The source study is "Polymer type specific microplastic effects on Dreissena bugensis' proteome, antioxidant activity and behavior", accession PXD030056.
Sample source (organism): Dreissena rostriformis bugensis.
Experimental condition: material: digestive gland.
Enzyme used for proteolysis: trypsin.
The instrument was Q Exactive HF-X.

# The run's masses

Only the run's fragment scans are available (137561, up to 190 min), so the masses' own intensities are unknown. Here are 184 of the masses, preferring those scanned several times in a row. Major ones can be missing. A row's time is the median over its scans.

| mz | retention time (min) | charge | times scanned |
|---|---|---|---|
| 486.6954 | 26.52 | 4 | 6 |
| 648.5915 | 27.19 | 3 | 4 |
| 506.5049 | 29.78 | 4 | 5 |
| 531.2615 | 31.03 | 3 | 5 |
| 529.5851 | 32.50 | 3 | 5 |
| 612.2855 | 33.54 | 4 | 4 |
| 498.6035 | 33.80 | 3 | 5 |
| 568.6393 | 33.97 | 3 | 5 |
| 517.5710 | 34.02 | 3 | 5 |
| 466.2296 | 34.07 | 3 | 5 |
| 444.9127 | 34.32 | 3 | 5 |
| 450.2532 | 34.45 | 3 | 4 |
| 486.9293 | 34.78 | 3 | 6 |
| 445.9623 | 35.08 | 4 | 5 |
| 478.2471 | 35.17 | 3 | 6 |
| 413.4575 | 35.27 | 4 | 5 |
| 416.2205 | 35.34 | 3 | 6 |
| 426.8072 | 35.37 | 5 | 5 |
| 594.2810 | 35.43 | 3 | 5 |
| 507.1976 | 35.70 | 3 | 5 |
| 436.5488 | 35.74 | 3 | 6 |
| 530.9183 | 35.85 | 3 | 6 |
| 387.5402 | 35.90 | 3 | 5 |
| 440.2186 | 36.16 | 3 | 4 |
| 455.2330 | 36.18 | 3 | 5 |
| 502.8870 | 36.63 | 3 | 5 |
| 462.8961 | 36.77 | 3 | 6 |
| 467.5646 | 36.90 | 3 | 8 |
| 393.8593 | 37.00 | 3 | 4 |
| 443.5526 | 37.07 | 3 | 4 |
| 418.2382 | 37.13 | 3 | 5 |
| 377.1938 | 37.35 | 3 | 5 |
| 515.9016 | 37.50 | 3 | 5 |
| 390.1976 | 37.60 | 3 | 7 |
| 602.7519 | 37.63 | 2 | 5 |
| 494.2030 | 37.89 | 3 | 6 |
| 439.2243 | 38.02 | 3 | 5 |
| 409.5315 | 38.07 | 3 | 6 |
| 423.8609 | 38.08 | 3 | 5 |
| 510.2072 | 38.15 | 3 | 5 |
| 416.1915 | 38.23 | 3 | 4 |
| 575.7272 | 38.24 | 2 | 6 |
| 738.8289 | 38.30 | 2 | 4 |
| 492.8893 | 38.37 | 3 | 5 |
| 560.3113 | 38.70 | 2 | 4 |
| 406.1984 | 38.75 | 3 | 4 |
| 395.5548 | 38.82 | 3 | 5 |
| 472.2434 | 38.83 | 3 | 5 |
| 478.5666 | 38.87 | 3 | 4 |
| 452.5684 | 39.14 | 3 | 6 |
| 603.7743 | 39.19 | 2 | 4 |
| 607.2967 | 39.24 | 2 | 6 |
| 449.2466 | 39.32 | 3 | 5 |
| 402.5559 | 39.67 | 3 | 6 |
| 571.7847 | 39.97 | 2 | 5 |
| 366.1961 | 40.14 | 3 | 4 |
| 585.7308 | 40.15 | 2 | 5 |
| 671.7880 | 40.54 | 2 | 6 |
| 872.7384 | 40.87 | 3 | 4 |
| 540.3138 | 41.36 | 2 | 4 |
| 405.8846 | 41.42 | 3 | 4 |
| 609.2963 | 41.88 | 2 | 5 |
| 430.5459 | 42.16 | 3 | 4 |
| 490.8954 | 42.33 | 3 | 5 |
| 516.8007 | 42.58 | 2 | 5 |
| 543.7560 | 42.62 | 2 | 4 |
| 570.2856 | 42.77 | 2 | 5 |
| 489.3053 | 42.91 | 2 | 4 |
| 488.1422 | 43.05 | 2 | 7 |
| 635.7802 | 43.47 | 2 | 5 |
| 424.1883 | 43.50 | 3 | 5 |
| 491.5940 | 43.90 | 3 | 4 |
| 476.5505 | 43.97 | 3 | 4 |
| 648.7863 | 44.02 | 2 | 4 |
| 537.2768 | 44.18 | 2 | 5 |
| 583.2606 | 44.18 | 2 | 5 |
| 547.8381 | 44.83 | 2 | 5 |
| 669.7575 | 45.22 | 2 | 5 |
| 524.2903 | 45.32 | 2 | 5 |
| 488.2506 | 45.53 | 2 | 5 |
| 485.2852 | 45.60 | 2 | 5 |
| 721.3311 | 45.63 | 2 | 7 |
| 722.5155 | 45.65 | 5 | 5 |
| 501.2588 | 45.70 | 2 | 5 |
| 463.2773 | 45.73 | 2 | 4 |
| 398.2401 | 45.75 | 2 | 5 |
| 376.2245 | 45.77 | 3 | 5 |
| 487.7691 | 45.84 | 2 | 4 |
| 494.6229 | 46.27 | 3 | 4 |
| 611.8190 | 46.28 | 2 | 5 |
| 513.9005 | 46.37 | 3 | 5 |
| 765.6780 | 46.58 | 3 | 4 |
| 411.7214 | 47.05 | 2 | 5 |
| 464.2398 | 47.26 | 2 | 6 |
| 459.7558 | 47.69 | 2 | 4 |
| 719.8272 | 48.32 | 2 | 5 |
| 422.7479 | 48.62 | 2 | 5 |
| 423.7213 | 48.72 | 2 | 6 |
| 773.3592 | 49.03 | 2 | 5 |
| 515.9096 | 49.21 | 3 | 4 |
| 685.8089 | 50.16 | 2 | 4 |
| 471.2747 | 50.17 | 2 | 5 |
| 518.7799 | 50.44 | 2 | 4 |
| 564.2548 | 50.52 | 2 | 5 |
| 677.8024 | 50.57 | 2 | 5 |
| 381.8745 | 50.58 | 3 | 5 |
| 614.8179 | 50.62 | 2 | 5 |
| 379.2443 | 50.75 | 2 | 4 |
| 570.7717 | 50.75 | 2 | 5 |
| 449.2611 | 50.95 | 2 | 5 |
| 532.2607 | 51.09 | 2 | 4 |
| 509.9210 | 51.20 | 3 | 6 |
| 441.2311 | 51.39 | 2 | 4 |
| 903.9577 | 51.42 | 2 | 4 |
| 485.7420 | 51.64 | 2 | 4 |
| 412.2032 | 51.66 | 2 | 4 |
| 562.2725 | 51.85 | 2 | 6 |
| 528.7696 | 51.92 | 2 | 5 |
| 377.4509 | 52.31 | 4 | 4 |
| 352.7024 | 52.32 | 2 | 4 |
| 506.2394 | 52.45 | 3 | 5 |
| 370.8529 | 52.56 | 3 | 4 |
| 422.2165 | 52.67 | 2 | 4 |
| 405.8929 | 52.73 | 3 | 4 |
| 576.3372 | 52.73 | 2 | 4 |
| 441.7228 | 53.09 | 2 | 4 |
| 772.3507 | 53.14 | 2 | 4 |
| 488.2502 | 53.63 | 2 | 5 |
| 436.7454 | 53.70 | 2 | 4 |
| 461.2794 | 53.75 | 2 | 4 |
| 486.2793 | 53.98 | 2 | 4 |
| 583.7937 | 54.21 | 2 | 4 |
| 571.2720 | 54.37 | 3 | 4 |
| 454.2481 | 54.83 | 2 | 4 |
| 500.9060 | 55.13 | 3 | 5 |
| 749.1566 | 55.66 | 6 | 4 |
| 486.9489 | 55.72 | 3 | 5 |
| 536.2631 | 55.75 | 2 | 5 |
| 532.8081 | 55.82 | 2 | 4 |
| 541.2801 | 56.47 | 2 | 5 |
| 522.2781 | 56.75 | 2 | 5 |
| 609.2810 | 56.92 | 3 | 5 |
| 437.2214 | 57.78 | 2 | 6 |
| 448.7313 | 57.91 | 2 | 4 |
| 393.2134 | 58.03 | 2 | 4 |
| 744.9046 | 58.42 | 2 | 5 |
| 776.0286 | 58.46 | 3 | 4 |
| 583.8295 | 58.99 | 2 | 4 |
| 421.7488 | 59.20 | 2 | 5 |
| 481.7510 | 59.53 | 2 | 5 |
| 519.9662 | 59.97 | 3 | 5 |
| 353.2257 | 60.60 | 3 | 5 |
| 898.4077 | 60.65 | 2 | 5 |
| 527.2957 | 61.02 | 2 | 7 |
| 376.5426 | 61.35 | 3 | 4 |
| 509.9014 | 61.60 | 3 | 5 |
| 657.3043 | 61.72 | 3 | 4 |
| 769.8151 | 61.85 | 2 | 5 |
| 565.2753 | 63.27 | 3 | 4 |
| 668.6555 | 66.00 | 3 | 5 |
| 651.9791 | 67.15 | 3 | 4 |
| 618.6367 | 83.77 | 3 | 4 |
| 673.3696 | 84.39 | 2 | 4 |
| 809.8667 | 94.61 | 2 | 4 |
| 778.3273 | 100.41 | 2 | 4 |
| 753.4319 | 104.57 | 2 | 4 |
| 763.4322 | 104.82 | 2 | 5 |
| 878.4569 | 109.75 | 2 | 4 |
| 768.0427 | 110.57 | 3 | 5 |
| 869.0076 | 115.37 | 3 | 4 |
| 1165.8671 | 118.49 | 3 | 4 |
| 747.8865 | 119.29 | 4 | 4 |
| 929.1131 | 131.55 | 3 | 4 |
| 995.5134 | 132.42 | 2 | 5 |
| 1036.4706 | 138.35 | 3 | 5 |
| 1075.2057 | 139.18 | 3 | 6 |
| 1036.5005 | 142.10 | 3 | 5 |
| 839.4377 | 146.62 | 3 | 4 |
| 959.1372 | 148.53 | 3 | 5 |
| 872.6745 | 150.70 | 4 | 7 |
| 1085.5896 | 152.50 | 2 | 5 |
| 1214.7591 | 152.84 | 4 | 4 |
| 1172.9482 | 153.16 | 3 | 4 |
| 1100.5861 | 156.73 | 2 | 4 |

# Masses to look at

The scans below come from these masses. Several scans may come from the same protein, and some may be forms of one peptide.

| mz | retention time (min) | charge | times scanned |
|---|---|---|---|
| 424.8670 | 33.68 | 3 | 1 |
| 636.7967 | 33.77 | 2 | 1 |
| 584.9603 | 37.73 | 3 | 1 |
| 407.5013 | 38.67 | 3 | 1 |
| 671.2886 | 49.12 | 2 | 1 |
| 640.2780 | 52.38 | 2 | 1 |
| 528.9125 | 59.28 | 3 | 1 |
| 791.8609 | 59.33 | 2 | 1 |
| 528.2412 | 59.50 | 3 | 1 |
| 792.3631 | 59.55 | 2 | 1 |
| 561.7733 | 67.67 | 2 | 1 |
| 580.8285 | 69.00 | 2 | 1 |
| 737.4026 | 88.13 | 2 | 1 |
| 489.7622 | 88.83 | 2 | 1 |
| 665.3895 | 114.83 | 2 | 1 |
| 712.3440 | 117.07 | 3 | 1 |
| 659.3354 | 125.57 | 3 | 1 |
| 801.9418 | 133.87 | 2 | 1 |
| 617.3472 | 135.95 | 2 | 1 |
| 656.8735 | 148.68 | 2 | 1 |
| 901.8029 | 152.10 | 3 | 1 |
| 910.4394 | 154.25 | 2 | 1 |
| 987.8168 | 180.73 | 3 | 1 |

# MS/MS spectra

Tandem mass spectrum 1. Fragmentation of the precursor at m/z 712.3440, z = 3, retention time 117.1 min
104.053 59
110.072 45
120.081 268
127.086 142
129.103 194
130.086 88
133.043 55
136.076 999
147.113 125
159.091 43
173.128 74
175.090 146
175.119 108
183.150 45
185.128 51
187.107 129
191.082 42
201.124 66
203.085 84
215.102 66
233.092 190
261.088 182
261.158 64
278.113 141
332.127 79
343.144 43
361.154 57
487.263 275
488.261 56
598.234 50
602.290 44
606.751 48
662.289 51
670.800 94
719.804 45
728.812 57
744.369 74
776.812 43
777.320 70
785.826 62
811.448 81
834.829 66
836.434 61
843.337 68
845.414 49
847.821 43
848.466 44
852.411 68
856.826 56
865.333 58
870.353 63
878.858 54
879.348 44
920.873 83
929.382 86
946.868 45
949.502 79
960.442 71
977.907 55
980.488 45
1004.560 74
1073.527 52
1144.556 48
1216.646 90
What each peak is: 104.053 immonium M | 175.090 a2 | 175.119 y1 | 203.085 b2 | 487.263 y4 | 602.290 y5 | 744.369 y13²⁺ | 836.434 y15²⁺ | 845.414 y7 | 960.442 y8 | 1073.527 y9 | 1144.556 y10
Putative IDs:
  AMMEALLTEAIDKDDPQSR as its M+1 isotope (high, 99%)
Protein: Proteasome-associated protein ECM29 homolog (DPMN_105024, A0A9D4K222, Dreissena polymorpha)

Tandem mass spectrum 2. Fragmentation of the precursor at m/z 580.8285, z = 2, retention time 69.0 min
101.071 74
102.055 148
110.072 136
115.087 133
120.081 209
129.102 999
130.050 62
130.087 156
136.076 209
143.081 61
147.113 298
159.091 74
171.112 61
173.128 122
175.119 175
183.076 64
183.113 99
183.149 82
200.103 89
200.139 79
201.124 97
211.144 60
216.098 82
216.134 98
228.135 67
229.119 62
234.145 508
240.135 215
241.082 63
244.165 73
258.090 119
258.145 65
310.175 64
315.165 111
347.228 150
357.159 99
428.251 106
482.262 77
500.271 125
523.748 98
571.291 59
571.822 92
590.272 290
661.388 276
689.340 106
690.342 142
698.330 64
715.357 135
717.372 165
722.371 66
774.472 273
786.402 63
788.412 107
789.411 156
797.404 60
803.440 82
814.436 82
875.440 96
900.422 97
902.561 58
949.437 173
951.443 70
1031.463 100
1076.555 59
What each peak is: 102.055 a1 | 129.102 y1-H2O | 130.050 b1 | 130.087 y1-NH3 | 147.113 y1 | 216.134 y2-H2O | 234.145 y2 | 241.082 b2-H2O | 315.165 int(TNV) | 347.228 y3 | 428.251 int(LTNV) | 482.262 b4-H2O | 500.271 b4 | 571.822 precursor-H2O²⁺ | 661.388 y6 | 698.330 b6-NH3 | 715.357 b6 | 774.472 y7 | 797.404 b7-NH3 | 814.436 b7 | 902.561 y8
Putative IDs:
  (ac)-SEKLTNVISK (high, 99%)
Protein: Dolichyl-diphosphooligosaccharide--protein glycosyltransferase subunit DAD1 (DPMN_070526, A0A9D3Z643, Dreissena polymorpha)

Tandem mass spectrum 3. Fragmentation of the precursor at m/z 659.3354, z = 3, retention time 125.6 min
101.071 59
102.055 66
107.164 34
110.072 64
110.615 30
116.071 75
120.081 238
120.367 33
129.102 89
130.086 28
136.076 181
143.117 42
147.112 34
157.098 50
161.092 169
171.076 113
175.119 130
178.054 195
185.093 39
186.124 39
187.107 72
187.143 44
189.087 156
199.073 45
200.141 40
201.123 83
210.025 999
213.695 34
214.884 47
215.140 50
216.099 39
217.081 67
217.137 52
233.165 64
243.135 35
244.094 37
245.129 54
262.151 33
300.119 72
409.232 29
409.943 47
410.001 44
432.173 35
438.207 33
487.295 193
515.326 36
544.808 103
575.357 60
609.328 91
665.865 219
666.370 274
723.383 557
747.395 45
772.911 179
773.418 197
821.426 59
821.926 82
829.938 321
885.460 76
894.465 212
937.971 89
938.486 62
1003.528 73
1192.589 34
What each peak is: 102.055 immonium E | 161.092 a2 | 171.076 b2-H2O | 175.119 y1 | 189.087 b2 | 199.073 int(SE-H2O) | 201.123 int(SL) | 215.140 int(IE-CO) | 216.099 int(EN-CO) | 217.081 int(SE) | 243.135 int(IE) | 244.094 int(EN) | 262.151 y2 | 300.119 b3-H2O | 432.173 b4 | 487.295 y8²⁺ | 544.808 y9²⁺ | 575.357 y5 | 609.328 y10²⁺ | 665.865 y11²⁺ | 666.370 y11²⁺+i | 723.383 y12²⁺ | 772.911 y13²⁺ | 773.418 y13²⁺+i | 821.426 y14-NH3²⁺ | 821.926 y14-NH3²⁺+i | 829.938 y14²⁺ | 885.460 y15-H2O²⁺ | 894.465 y15²⁺ | 937.971 y16²⁺
Putative IDs:
  TSENVDIEDRLESLISR (high, 99%)
Protein: Nuclear cap-binding protein subunit 1 (DPMN_048232, A0A9D4DB79, Dreissena polymorpha)

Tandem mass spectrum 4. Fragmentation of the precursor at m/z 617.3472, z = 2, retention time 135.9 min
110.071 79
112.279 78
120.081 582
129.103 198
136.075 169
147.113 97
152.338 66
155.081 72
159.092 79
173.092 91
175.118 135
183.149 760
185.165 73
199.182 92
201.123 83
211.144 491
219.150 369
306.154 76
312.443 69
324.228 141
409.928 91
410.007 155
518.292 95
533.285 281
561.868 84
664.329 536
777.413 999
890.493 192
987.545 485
What each peak is: 120.081 immonium F | 175.118 y1 | 183.149 int(PI-CO) | 211.144 int(PI) | 219.150 a2 | 324.228 int(PII) | 533.285 y5 | 664.329 y6 | 777.413 y7 | 890.493 y8 | 987.545 y9
Putative IDs:
  FVPIIMGLGMR (high, 99%)
Protein: Diaphanous (DPMN_113377, A0A9D4KIK3, Dreissena polymorpha)

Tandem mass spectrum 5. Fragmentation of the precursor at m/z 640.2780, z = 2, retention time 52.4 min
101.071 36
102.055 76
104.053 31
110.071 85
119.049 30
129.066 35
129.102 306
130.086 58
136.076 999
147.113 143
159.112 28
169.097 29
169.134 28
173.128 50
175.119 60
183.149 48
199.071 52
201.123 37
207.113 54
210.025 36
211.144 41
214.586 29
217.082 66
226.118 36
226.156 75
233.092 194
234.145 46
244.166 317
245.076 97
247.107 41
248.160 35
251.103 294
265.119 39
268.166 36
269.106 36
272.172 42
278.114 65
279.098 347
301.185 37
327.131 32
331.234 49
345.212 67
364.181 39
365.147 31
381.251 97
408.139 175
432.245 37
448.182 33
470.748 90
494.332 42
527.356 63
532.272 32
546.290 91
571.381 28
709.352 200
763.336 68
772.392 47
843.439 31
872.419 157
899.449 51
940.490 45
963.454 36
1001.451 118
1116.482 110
What each peak is: 102.055 immonium E | 129.102 y1-H2O | 130.086 y1-NH3 | 136.076 immonium Y | 147.113 y1 | 217.082 int(DE-CO) | 226.156 y2-H2O | 244.166 y2 | 245.076 int(DE) | 251.103 a2 | 278.114 int(YN) | 279.098 b2 | 327.131 int(YY) | 345.212 y3 | 365.147 int(YNS) | 408.139 b3 | 432.245 y4 | 546.290 y5 | 709.352 y6 | 872.419 y7 | 1001.451 y8 | 1116.482 y9
Putative IDs:
  YDEYYNSTPK (high, 99%)
Protein: Dolichyl-diphosphooligosaccharide--protein glycosyltransferase subunit DAD1 (DPMN_070526, A0A9D3Z643, Dreissena polymorpha)

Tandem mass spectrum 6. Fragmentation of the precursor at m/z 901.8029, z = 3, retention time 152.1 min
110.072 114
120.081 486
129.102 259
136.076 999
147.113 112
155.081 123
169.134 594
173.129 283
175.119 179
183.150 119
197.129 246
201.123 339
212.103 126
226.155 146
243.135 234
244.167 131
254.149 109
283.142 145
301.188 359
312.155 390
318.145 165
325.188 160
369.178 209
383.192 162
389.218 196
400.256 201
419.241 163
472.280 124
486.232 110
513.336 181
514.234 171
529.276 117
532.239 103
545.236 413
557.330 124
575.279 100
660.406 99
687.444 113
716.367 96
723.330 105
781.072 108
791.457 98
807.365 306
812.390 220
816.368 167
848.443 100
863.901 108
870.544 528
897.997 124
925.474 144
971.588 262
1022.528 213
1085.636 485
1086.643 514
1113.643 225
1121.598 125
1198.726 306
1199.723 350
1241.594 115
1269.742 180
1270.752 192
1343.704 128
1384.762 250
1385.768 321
What each peak is: no assignments
Putative IDs: unidentified

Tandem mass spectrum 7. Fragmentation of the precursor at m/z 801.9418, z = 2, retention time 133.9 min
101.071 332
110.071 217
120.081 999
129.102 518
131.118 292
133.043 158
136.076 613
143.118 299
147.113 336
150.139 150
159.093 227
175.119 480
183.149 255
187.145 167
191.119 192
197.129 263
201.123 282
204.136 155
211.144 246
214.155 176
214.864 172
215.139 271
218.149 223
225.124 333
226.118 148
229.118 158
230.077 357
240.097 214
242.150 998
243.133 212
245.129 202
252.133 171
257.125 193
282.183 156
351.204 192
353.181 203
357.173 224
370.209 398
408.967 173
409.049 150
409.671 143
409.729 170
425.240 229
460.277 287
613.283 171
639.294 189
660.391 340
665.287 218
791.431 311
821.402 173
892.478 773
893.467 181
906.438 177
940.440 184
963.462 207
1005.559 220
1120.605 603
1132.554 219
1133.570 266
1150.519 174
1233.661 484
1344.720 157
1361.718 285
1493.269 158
What each peak is: 101.071 immonium Q | 129.102 y1-H2O | 147.113 y1 | 201.123 y2-NH3 | 214.155 a2 | 218.149 y2 | 225.124 b2-NH3 | 242.150 b2 | 353.181 b3-NH3 | 357.173 int(QLD) | 370.209 b3 | 460.277 y4 | 660.391 y6 | 791.431 y7 | 892.478 y8 | 1005.559 y9 | 1120.605 y10 | 1233.661 y11 | 1344.720 y12-NH3 | 1361.718 y12
Putative IDs:
  IQQLDITMSLLEAK (high, 99%)
Protein: WASH complex subunit 3 (DPMN_045303, A0A9D4D654, Dreissena polymorpha)

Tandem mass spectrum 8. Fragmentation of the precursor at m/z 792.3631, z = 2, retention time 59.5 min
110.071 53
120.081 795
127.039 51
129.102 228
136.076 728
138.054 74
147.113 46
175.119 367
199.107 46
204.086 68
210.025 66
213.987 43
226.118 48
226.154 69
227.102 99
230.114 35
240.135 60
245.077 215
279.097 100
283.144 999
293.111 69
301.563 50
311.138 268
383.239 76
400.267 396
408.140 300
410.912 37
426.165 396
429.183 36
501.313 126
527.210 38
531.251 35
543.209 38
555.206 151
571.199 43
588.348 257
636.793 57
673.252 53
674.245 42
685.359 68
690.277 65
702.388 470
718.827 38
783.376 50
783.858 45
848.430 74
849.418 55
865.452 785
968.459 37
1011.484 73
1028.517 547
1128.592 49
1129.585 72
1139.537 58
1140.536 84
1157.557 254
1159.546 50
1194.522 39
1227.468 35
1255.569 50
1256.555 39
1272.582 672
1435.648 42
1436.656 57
What each peak is: 120.081 immonium F | 136.076 immonium Y | 175.119 y1 | 199.107 int(TP) | 226.154 int(PK) | 245.077 int(DE) | 279.097 int(YD) | 283.144 a2 | 293.111 int(EY) | 311.138 b2 | 383.239 y3-NH3 | 400.267 y3 | 408.140 int(YDE) | 426.165 b3 | 501.313 y4 | 527.210 a4 | 555.206 b4 | 571.199 int(YDEY) | 588.348 y5 | 636.793 y10²⁺ | 685.359 y6-NH3 | 702.388 y6 | 848.430 y7-NH3 | 865.452 y7 | 1011.484 y8-NH3 | 1028.517 y8 | 1139.537 y9-H2O | 1140.536 y9-NH3 | 1157.557 y9 | 1272.582 y10 | 1435.648 y11 | 1436.656 y11+i
Putative IDs:
  FYDEYYNSTPKR as its M+1 isotope (high, 99%)
Protein: Dolichyl-diphosphooligosaccharide--protein glycosyltransferase subunit DAD1 (DPMN_070526, A0A9D3Z643, Dreissena polymorpha)

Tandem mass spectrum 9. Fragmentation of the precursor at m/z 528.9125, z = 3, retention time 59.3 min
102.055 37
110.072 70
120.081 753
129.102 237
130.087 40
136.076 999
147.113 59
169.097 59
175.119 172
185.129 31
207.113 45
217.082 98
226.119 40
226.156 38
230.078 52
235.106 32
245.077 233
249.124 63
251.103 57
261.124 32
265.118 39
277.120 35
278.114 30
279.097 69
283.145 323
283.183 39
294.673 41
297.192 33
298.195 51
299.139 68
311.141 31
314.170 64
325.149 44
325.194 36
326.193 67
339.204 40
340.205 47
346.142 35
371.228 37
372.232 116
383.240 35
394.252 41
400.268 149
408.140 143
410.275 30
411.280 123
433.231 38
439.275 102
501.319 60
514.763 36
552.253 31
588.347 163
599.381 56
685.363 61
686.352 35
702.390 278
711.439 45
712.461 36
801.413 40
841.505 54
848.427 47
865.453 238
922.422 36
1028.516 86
What each peak is: 102.055 immonium E | 120.081 immonium F | 136.076 immonium Y | 175.119 y1 | 217.082 int(DE-CO) | 226.156 int(PK) | 245.077 int(DE) | 251.103 int(YD-CO) | 278.114 int(YN) | 279.097 int(YD) | 283.145 a2 | 311.141 b2 | 383.240 y3-NH3 | 400.268 y3 | 408.140 int(YDE) | 433.231 y7²⁺ | 501.319 y4 | 514.763 y8²⁺ | 588.347 y5 | 685.363 y6-NH3 | 702.390 y6 | 848.427 y7-NH3 | 865.453 y7 | 1028.516 y8
Putative IDs:
  FYDEYYNSTPKR as its M+2 isotope (high, 99%)
Protein: Dolichyl-diphosphooligosaccharide--protein glycosyltransferase subunit DAD1 (DPMN_070526, A0A9D3Z643, Dreissena polymorpha)

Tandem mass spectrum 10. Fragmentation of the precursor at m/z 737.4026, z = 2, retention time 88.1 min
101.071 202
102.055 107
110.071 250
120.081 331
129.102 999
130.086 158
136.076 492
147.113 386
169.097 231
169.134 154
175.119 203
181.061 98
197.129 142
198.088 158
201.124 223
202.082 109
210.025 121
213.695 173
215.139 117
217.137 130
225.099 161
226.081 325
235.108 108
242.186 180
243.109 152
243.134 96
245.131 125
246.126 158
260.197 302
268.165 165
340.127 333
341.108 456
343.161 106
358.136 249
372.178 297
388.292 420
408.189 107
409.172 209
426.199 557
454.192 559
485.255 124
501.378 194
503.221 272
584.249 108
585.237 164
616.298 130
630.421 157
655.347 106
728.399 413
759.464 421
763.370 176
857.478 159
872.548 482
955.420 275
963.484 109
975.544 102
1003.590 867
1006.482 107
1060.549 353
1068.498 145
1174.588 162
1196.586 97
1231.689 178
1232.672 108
What each peak is: no assignments
Putative IDs: no peptide assigned

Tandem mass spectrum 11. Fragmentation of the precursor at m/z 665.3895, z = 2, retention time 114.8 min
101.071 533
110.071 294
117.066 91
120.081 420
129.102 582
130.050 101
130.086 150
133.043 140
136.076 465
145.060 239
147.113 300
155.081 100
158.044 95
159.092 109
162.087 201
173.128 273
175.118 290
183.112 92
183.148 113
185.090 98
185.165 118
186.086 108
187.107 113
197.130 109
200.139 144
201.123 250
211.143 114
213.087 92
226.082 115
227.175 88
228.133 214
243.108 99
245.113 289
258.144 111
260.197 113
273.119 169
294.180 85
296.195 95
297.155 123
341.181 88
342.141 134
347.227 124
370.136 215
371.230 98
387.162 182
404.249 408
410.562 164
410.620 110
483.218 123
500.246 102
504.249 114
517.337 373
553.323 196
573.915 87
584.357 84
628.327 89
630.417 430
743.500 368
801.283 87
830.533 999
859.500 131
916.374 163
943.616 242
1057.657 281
What each peak is: 101.071 immonium Q | 117.066 a2 | 129.102 y1-H2O | 130.086 y1-NH3 | 145.060 b2 | 147.113 y1 | 258.144 int(LGS) | 260.197 y2 | 273.119 b3 | 347.227 y3 | 370.136 b4-NH3 | 371.230 int(LLGS) | 387.162 b4 | 404.249 y4 | 483.218 b5-NH3 | 500.246 b5 | 517.337 y5 | 584.357 y11-H2O²⁺ | 630.417 y6 | 743.500 y7 | 830.533 y8 | 943.616 y9 | 1057.657 y10
Putative IDs:
  SGQNLSILLGSIK (high, 99%)
Protein: Diaphanous (DPMN_113377, A0A9D4KIK3, Dreissena polymorpha)

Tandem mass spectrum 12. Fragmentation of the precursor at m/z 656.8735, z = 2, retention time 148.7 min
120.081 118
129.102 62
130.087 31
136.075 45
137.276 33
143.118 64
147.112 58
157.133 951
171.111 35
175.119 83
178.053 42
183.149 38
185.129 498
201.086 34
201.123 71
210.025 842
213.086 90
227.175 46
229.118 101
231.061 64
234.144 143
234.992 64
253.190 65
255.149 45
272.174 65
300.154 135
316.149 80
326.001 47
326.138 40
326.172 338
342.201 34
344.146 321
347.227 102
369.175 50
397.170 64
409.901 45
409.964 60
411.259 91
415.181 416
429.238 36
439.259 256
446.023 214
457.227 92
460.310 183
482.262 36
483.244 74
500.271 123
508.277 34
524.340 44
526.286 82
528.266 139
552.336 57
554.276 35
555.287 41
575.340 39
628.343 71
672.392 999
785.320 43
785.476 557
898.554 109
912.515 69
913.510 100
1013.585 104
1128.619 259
What each peak is: 129.102 y1-H2O | 130.087 y1-NH3 | 147.112 y1 | 157.133 a2 | 185.129 b2 | 201.123 int(LS) | 213.086 int(PD) | 227.175 int(LL) | 229.118 int(DL) | 234.144 y2 | 326.172 int(LPD) | 342.201 int(DLL) | 344.146 int(EDV) | 347.227 y3 | 457.227 int(LEDV) | 460.310 y4 | 500.271 a5 | 526.286 int(PDLLS) | 528.266 b5 | 575.340 y5 | 672.392 y6 | 785.476 y7 | 1128.619 y10
Putative IDs:
  ALEDVLPDLLSK (medium, 75%)
  ALDEVLPDLLSK (very low, 25%)
These differ by one swap of neighbours.
Protein: Stalled ribosome sensor GCN1-like HEAT repeats region domain-containing protein (DPMN_073594, A0A9D4BZA8, Dreissena polymorpha), if the peptide is right

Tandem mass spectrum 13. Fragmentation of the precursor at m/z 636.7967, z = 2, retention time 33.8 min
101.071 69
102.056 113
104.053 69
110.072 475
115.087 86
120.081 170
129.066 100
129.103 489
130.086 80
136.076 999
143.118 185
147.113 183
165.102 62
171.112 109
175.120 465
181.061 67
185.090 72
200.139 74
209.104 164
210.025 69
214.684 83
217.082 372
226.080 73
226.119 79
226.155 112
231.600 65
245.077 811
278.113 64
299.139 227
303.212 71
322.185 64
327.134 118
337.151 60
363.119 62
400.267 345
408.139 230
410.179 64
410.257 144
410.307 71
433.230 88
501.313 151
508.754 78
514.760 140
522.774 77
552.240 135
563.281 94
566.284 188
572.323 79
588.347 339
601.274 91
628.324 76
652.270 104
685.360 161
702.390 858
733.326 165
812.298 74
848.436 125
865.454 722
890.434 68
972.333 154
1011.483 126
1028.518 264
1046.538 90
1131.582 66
What each peak is: 102.056 immonium E | 136.076 immonium Y | 175.120 y1 | 217.082 a2 | 226.155 int(PK) | 245.077 b2 | 278.113 int(YN) | 299.139 int(YY-CO) | 303.212 y2 | 327.134 int(YY) | 400.267 y3 | 408.139 b3 | 433.230 y7²⁺ | 501.313 y4 | 514.760 y8²⁺ | 588.347 y5 | 685.360 y6-NH3 | 702.390 y6 | 865.454 y7 | 1011.483 y8-NH3 | 1028.518 y8
Putative IDs:
  DEYYNSTPKR (high, 99%)
Protein: Dolichyl-diphosphooligosaccharide--protein glycosyltransferase subunit DAD1 (DPMN_070526, A0A9D3Z643, Dreissena polymorpha)

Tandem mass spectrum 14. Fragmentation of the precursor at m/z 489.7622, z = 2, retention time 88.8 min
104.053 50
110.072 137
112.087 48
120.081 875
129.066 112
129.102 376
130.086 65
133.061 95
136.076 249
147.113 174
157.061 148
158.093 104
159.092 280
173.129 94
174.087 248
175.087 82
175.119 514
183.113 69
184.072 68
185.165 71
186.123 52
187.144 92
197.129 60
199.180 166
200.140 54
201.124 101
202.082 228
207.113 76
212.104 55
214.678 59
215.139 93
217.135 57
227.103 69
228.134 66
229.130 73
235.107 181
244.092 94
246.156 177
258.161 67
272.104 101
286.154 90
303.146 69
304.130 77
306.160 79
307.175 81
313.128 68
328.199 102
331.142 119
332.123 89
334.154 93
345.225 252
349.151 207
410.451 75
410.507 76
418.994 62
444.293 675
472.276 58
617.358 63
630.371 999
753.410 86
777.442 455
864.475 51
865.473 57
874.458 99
What each peak is: 112.087 immonium R-NH3 | 120.081 immonium F | 158.093 y1-NH3 | 159.092 immonium W | 174.087 a2 | 175.119 y1 | 184.072 b2-H2O | 202.082 b2 | 207.113 int(SF-CO) | 229.130 y2-NH3 | 235.107 int(SF) | 246.156 y2 | 258.161 int(WV-CO) | 286.154 int(WV) | 306.160 int(FW-CO) | 307.175 y5-NH3²⁺ | 328.199 y3-NH3 | 331.142 b3-H2O | 332.123 b3-NH3 | 334.154 int(FW) | 345.225 y3 | 349.151 b3 | 444.293 y4 | 630.371 y5 | 777.442 y6 | 864.475 y7
Putative IDs:
  NSFWVVAR (high, 99%)
Protein: Diaphanous (DPMN_113377, A0A9D4KIK3, Dreissena polymorpha)

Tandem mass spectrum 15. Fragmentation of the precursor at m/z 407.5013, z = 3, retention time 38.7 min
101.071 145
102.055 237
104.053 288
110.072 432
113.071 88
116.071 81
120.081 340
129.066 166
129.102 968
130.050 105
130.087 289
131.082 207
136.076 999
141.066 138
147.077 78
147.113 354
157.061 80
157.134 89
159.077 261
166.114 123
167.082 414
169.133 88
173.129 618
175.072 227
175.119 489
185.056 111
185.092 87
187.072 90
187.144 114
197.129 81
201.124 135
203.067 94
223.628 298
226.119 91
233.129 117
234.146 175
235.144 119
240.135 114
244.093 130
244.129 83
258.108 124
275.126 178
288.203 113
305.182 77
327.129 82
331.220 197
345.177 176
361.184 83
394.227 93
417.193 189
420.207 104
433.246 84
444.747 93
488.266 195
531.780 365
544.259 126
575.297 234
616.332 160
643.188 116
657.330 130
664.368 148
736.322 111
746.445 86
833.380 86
What each peak is: no assignments
Putative IDs: no peptide assigned

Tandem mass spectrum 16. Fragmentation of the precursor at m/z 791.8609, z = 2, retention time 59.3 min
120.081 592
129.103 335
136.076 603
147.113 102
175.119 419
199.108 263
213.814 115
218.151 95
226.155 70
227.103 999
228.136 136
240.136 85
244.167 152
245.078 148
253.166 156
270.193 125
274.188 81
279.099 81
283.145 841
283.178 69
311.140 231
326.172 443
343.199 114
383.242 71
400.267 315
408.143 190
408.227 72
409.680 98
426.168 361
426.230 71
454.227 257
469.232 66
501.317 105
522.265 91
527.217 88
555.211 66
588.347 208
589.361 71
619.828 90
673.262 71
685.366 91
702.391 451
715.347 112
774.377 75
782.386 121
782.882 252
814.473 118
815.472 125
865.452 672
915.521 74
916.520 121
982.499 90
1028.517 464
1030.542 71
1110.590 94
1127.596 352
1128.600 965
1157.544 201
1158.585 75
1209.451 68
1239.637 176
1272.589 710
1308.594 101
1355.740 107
Relative to scan 13, this peptide measures about 310.13 Da heavier. Recurring here: scan 13's y1, y3, y4, y5, y6, y7 and y8. Shifted by that mass: that scan's b2 to 555.211 (b4 here).
What each peak is: 120.081 immonium F | 136.076 immonium Y | 175.119 y1 | 199.108 int(TP) | 226.155 int(PK) | 245.078 int(DE) | 279.099 int(YD) | 283.145 a2 | 311.140 b2 | 383.242 y3-NH3 | 400.267 y3 | 408.143 int(YDE) | 426.168 b3 | 501.317 y4 | 527.217 a4 | 555.211 b4 | 588.347 y5 | 685.366 y6-NH3 | 702.391 y6 | 865.452 y7 | 1028.517 y8 | 1272.589 y10
Putative IDs:
  FYDEYYNSTPKR (high, 99%)
Protein: Dolichyl-diphosphooligosaccharide--protein glycosyltransferase subunit DAD1 (DPMN_070526, A0A9D3Z643, Dreissena polymorpha)

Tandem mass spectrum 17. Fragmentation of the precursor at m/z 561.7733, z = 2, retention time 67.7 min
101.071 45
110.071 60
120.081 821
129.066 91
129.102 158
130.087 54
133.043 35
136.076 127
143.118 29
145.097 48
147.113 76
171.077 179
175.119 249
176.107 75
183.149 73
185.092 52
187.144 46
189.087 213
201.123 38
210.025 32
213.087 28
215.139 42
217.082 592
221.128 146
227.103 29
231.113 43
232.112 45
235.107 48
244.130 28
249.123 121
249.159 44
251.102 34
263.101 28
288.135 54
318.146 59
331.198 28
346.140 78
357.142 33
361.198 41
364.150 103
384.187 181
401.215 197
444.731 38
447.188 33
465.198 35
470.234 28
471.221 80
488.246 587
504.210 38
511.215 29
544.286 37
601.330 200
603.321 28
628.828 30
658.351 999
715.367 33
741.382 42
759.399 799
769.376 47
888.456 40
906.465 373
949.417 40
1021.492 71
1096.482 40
What each peak is: 120.081 immonium F | 175.119 y1 | 185.092 int(SP) | 189.087 a2 | 201.123 int(IS) | 217.082 b2 | 221.128 int(FT-CO) | 227.103 int(PE) | 231.113 int(FT-H2O) | 235.107 int(DF-CO) | 249.123 int(FT) | 263.101 int(DF) | 346.140 b3-H2O | 364.150 b3 | 384.187 y3-NH3 | 401.215 y3 | 444.731 y8-H2O²⁺ | 447.188 b4-H2O | 465.198 b4 | 470.234 y4-H2O | 471.221 y4-NH3 | 488.246 y4 | 504.210 b5-H2O | 601.330 y5 | 658.351 y6 | 741.382 y7-H2O | 759.399 y7 | 888.456 y8-H2O | 906.465 y8 | 1021.492 y9
Putative IDs:
  TDFTGISPER (high, 99%)
Protein: Dolichyl-diphosphooligosaccharide--protein glycosyltransferase subunit DAD1 (DPMN_070526, A0A9D3Z643, Dreissena polymorpha)

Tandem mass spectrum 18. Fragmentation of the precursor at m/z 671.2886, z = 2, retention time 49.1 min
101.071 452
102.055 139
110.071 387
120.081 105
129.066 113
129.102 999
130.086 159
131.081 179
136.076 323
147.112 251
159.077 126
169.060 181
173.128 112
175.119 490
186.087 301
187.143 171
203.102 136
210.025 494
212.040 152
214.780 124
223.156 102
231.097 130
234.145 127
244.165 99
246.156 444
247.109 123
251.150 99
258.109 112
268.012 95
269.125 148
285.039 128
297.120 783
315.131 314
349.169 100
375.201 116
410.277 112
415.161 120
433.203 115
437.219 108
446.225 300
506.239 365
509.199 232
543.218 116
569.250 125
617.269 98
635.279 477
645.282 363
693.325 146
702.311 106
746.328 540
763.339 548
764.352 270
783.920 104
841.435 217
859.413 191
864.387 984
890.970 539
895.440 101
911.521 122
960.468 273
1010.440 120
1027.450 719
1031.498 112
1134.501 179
What each peak is: 101.071 immonium Q | 102.055 a1 | 136.076 immonium Y | 159.077 a2 | 169.060 b2-H2O | 175.119 y1 | 186.087 int(GQ) | 246.156 y2 | 258.109 int(QE) | 297.120 b3-H2O | 315.131 b3 | 375.201 y3 | 506.239 y4 | 569.250 y9-H2O²⁺ | 617.269 y5-H2O | 635.279 y5 | 763.339 y6 | 864.387 y7 | 1027.450 y8
Putative IDs:
  EGQYTQEMEAR (high, 99%)
Protein: CCDC144C-like coiled-coil domain-containing protein (DPMN_017082, A0A9D4NEP3, Dreissena polymorpha)

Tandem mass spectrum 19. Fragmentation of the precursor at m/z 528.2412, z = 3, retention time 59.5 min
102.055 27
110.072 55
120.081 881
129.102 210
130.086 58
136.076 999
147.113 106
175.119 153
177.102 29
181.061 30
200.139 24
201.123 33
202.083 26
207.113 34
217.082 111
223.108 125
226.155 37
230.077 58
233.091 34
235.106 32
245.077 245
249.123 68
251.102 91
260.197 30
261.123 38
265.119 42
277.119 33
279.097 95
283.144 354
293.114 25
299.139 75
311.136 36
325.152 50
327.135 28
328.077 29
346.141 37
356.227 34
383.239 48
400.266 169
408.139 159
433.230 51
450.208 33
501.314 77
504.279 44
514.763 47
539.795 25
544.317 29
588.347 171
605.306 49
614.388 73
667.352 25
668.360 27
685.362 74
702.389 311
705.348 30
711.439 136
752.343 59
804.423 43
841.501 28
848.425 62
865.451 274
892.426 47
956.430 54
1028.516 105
Same neutral mass as scan 16, in a different charge state and at about the same time. The peaks in common include scan 16's b2, y1, y3, y4, y5, y6, y7 and y8.
What each peak is: 102.055 immonium E | 120.081 immonium F | 136.076 immonium Y | 175.119 y1 | 202.083 int(NS) | 217.082 int(DE-CO) | 226.155 int(PK) | 245.077 int(DE) | 251.102 int(YD-CO) | 265.119 int(EY-CO) | 279.097 int(YD) | 283.144 a2 | 293.114 int(EY) | 299.139 int(YY-CO) | 311.136 b2 | 327.135 int(YY) | 383.239 y3-NH3 | 400.266 y3 | 408.139 int(YDE) | 433.230 y7²⁺ | 501.314 y4 | 514.763 y8²⁺ | 588.347 y5 | 685.362 y6-NH3 | 702.389 y6 | 848.425 y7-NH3 | 865.451 y7 | 1028.516 y8
Putative IDs:
  FYDEYYNSTPKR (high, 99%)
Protein: Dolichyl-diphosphooligosaccharide--protein glycosyltransferase subunit DAD1 (DPMN_070526, A0A9D3Z643, Dreissena polymorpha)

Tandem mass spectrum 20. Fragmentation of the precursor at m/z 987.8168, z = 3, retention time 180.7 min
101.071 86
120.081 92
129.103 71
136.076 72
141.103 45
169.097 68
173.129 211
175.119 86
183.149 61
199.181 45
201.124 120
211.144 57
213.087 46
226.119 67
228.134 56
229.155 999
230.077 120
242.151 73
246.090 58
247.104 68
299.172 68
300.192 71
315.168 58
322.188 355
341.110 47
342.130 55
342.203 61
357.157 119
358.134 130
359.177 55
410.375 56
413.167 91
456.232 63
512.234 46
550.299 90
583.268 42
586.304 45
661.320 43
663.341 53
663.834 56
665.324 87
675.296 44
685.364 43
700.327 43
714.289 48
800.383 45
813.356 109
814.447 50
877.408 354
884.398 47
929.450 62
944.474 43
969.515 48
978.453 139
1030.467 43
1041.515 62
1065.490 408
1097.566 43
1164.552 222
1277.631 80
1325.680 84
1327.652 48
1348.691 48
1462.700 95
What each peak is: 101.071 immonium Q | 120.081 immonium F | 175.119 y1 | 230.077 b2 | 299.172 int(QVA) | 300.192 int(LVS) | 322.188 y2 | 341.110 b3-H2O | 357.157 int(PMQ) | 359.177 int(MQV) | 550.299 y4 | 665.324 y5 | 877.408 y7 | 978.453 y8 | 1065.490 y9 | 1164.552 y10 | 1277.631 y11 | 1348.691 y12 | 1462.700 y13
Putative IDs:
  DNEPMQVAC(cam)IQLVNALVSTPDDLDFR as its M+1 isotope (fairly high, 85%)
  other (very low, 15%)
Protein: Diaphanous (DPMN_113377, A0A9D4KIK3, Dreissena polymorpha)

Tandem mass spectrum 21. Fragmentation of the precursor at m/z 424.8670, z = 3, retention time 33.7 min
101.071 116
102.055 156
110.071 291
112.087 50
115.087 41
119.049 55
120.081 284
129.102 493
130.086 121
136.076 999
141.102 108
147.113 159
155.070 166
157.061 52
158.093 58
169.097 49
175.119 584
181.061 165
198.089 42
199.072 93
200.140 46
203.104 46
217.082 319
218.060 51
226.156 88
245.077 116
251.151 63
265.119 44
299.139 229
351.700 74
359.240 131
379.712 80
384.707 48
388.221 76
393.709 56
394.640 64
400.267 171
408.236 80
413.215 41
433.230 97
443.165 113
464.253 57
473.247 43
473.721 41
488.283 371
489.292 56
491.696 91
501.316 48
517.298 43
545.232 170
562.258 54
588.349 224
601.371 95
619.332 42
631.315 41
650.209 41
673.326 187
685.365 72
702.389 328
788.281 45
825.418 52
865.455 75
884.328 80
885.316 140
Same neutral mass as scan 13, at another charge and at about the same time. Shared peaks include scan 13's b2, y1, y3, y4, y5, y6, y7 and y7²⁺.
What each peak is: 102.055 immonium E | 112.087 immonium R-NH3 | 136.076 immonium Y | 158.093 y1-NH3 | 175.119 y1 | 217.082 a2 | 245.077 b2 | 351.700 y6²⁺ | 400.267 y3 | 433.230 y7²⁺ | 501.316 y4 | 588.349 y5 | 685.365 y6-NH3 | 702.389 y6 | 865.455 y7
Putative IDs:
  DEYYNSTPKR (high, 99%)
Protein: Dolichyl-diphosphooligosaccharide--protein glycosyltransferase subunit DAD1 (DPMN_070526, A0A9D3Z643, Dreissena polymorpha)

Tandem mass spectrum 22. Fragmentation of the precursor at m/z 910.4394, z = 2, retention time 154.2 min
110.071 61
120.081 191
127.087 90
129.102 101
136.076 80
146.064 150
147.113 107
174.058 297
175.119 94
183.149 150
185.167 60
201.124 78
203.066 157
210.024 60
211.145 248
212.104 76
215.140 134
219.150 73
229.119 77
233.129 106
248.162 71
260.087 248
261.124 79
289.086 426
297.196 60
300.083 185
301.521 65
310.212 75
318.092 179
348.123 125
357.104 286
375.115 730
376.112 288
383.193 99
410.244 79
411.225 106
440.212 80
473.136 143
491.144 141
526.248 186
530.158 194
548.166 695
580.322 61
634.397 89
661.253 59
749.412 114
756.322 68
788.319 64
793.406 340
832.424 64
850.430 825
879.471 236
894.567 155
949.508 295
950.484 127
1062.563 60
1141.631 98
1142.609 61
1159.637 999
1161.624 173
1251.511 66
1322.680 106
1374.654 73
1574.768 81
What each peak is: 129.102 y1-H2O | 136.076 immonium Y | 147.113 y1 | 183.149 int(LP-CO) | 201.124 int(ID-CO) | 211.145 int(LP) | 212.104 int(GPG) | 229.119 int(ID) | 248.162 y2 | 310.212 int(PLV) | 348.123 a3 | 376.112 b3 | 383.193 int(DGLP) | 411.225 y3 | 473.136 b4-H2O | 491.144 b4 | 526.248 y4 | 530.158 b5-H2O | 548.166 b5 | 580.322 y11²⁺ | 661.253 b6 | 749.412 y15-H2O²⁺ | 793.406 y7 | 832.424 y8-H2O | 850.430 y8 | 949.508 y9 | 1141.631 y11-H2O | 1142.609 y11-NH3 | 1159.637 y11
Putative IDs:
  (ac)-M(ox)DADGLPLVGPGIDYTK (high, 99%)
Protein: WASH complex subunit 3 (DPMN_045303, A0A9D4D654, Dreissena polymorpha)

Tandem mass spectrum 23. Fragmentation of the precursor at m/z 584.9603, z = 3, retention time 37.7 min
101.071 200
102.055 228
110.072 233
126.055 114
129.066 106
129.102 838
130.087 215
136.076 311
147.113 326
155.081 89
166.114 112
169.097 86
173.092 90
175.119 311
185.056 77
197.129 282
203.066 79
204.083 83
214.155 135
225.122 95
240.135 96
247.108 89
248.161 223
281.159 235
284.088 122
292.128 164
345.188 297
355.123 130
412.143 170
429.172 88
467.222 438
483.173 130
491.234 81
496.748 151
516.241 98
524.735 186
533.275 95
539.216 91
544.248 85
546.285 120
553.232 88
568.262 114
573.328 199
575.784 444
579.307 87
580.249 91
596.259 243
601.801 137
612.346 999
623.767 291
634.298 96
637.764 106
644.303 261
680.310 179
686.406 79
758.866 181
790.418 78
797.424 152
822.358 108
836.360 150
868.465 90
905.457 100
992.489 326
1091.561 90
What each peak is: 101.071 a1 | 102.055 immonium E | 129.102 y1-H2O | 130.087 y1-NH3 | 136.076 immonium Y | 147.113 y1 | 214.155 a2 | 225.122 b2-NH3 | 496.748 y8²⁺ | 516.241 b4-H2O | 546.285 y9²⁺ | 601.801 y10-NH3²⁺ | 644.303 b5-H2O | 905.457 y7 | 992.489 y8 | 1091.561 y9
Putative IDs:
  QLEYQVSDEEEKKK (fairly high, 90%)
Protein: CCDC144C-like coiled-coil domain-containing protein (DPMN_017082, A0A9D4NEP3, Dreissena polymorpha)
Looks chimeric with: C(cam)ANHLPEVTK/2 at m/z 584.79, with 248.161 y2 | 573.328 y5 | 596.259 b5 | 686.406 y6 | 822.358 b7

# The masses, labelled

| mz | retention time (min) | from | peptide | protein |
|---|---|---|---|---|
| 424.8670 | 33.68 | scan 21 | DEYYNSTPKR | Dolichyl-diphosphooligosaccharide--protein glycosyltransferase subunit DAD1 (A0A9D3Z643) |
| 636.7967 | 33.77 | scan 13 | DEYYNSTPKR | Dolichyl-diphosphooligosaccharide--protein glycosyltransferase subunit DAD1 (A0A9D3Z643) |
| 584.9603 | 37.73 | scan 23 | QLEYQVSDEEEKKK | CCDC144C-like coiled-coil domain-containing protein (A0A9D4NEP3) |
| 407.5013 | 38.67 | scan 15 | unlabelled | - |
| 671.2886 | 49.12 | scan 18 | EGQYTQEMEAR | CCDC144C-like coiled-coil domain-containing protein (A0A9D4NEP3) |
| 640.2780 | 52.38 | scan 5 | YDEYYNSTPK | Dolichyl-diphosphooligosaccharide--protein glycosyltransferase subunit DAD1 (A0A9D3Z643) |
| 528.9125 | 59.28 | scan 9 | FYDEYYNSTPKR as its M+2 isotope | Dolichyl-diphosphooligosaccharide--protein glycosyltransferase subunit DAD1 (A0A9D3Z643) |
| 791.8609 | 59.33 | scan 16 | FYDEYYNSTPKR | Dolichyl-diphosphooligosaccharide--protein glycosyltransferase subunit DAD1 (A0A9D3Z643) |
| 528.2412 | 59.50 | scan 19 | FYDEYYNSTPKR | Dolichyl-diphosphooligosaccharide--protein glycosyltransferase subunit DAD1 (A0A9D3Z643) |
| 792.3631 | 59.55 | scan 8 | FYDEYYNSTPKR as its M+1 isotope | Dolichyl-diphosphooligosaccharide--protein glycosyltransferase subunit DAD1 (A0A9D3Z643) |
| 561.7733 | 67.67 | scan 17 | TDFTGISPER | Dolichyl-diphosphooligosaccharide--protein glycosyltransferase subunit DAD1 (A0A9D3Z643) |
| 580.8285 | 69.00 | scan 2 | (ac)-SEKLTNVISK | Dolichyl-diphosphooligosaccharide--protein glycosyltransferase subunit DAD1 (A0A9D3Z643) |
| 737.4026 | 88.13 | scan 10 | unlabelled | - |
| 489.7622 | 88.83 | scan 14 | NSFWVVAR | Diaphanous (A0A9D4KIK3) |
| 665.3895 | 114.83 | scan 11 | SGQNLSILLGSIK | Diaphanous (A0A9D4KIK3) |
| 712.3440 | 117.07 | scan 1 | AMMEALLTEAIDKDDPQSR as its M+1 isotope | Proteasome-associated protein ECM29 homolog (A0A9D4K222) |
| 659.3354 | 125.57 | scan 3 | TSENVDIEDRLESLISR | Nuclear cap-binding protein subunit 1 (A0A9D4DB79) |
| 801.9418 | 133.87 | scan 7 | IQQLDITMSLLEAK | WASH complex subunit 3 (A0A9D4D654) |
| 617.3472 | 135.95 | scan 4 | FVPIIMGLGMR | Diaphanous (A0A9D4KIK3) |
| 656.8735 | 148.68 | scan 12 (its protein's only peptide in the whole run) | ALEDVLPDLLSK (uncertain) | Stalled ribosome sensor GCN1-like HEAT repeats region domain-containing protein (A0A9D4BZA8), if the peptide is right (rests on one peptide) |
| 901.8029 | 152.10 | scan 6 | unlabelled | - |
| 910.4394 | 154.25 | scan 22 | (ac)-M(ox)DADGLPLVGPGIDYTK | WASH complex subunit 3 (A0A9D4D654) |
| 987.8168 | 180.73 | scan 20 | DNEPMQVAC(cam)IQLVNALVSTPDDLDFR as its M+1 isotope | Diaphanous (A0A9D4KIK3) |

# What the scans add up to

- Scans 2, 5, 8, 9, 13, 16, 17, 19 and 21: 5 peptides of Dolichyl-diphosphooligosaccharide--protein glycosyltransferase subunit DAD1 (DPMN_070526, A0A9D3Z643, Dreissena polymorpha). These scans cover residues 2-23 and 83-92 of its 113 residues.
- Scans 4, 11, 14 and 20: 4 peptides of Diaphanous (DPMN_113377, A0A9D4KIK3, Dreissena polymorpha). These scans cover residues 429-465, 833-840 and 889-901 of its 1213 residues.
- Scans 7 and 22: 2 peptides of WASH complex subunit 3 (DPMN_045303, A0A9D4D654, Dreissena polymorpha). These scans cover residues 1-17 and 59-72 of its 217 residues.
- Scans 18 and 23: 2 peptides of CCDC144C-like coiled-coil domain-containing protein (DPMN_017082, A0A9D4NEP3, Dreissena polymorpha). These scans cover residues 1135-1148 and 1165-1175 of its 1250 residues.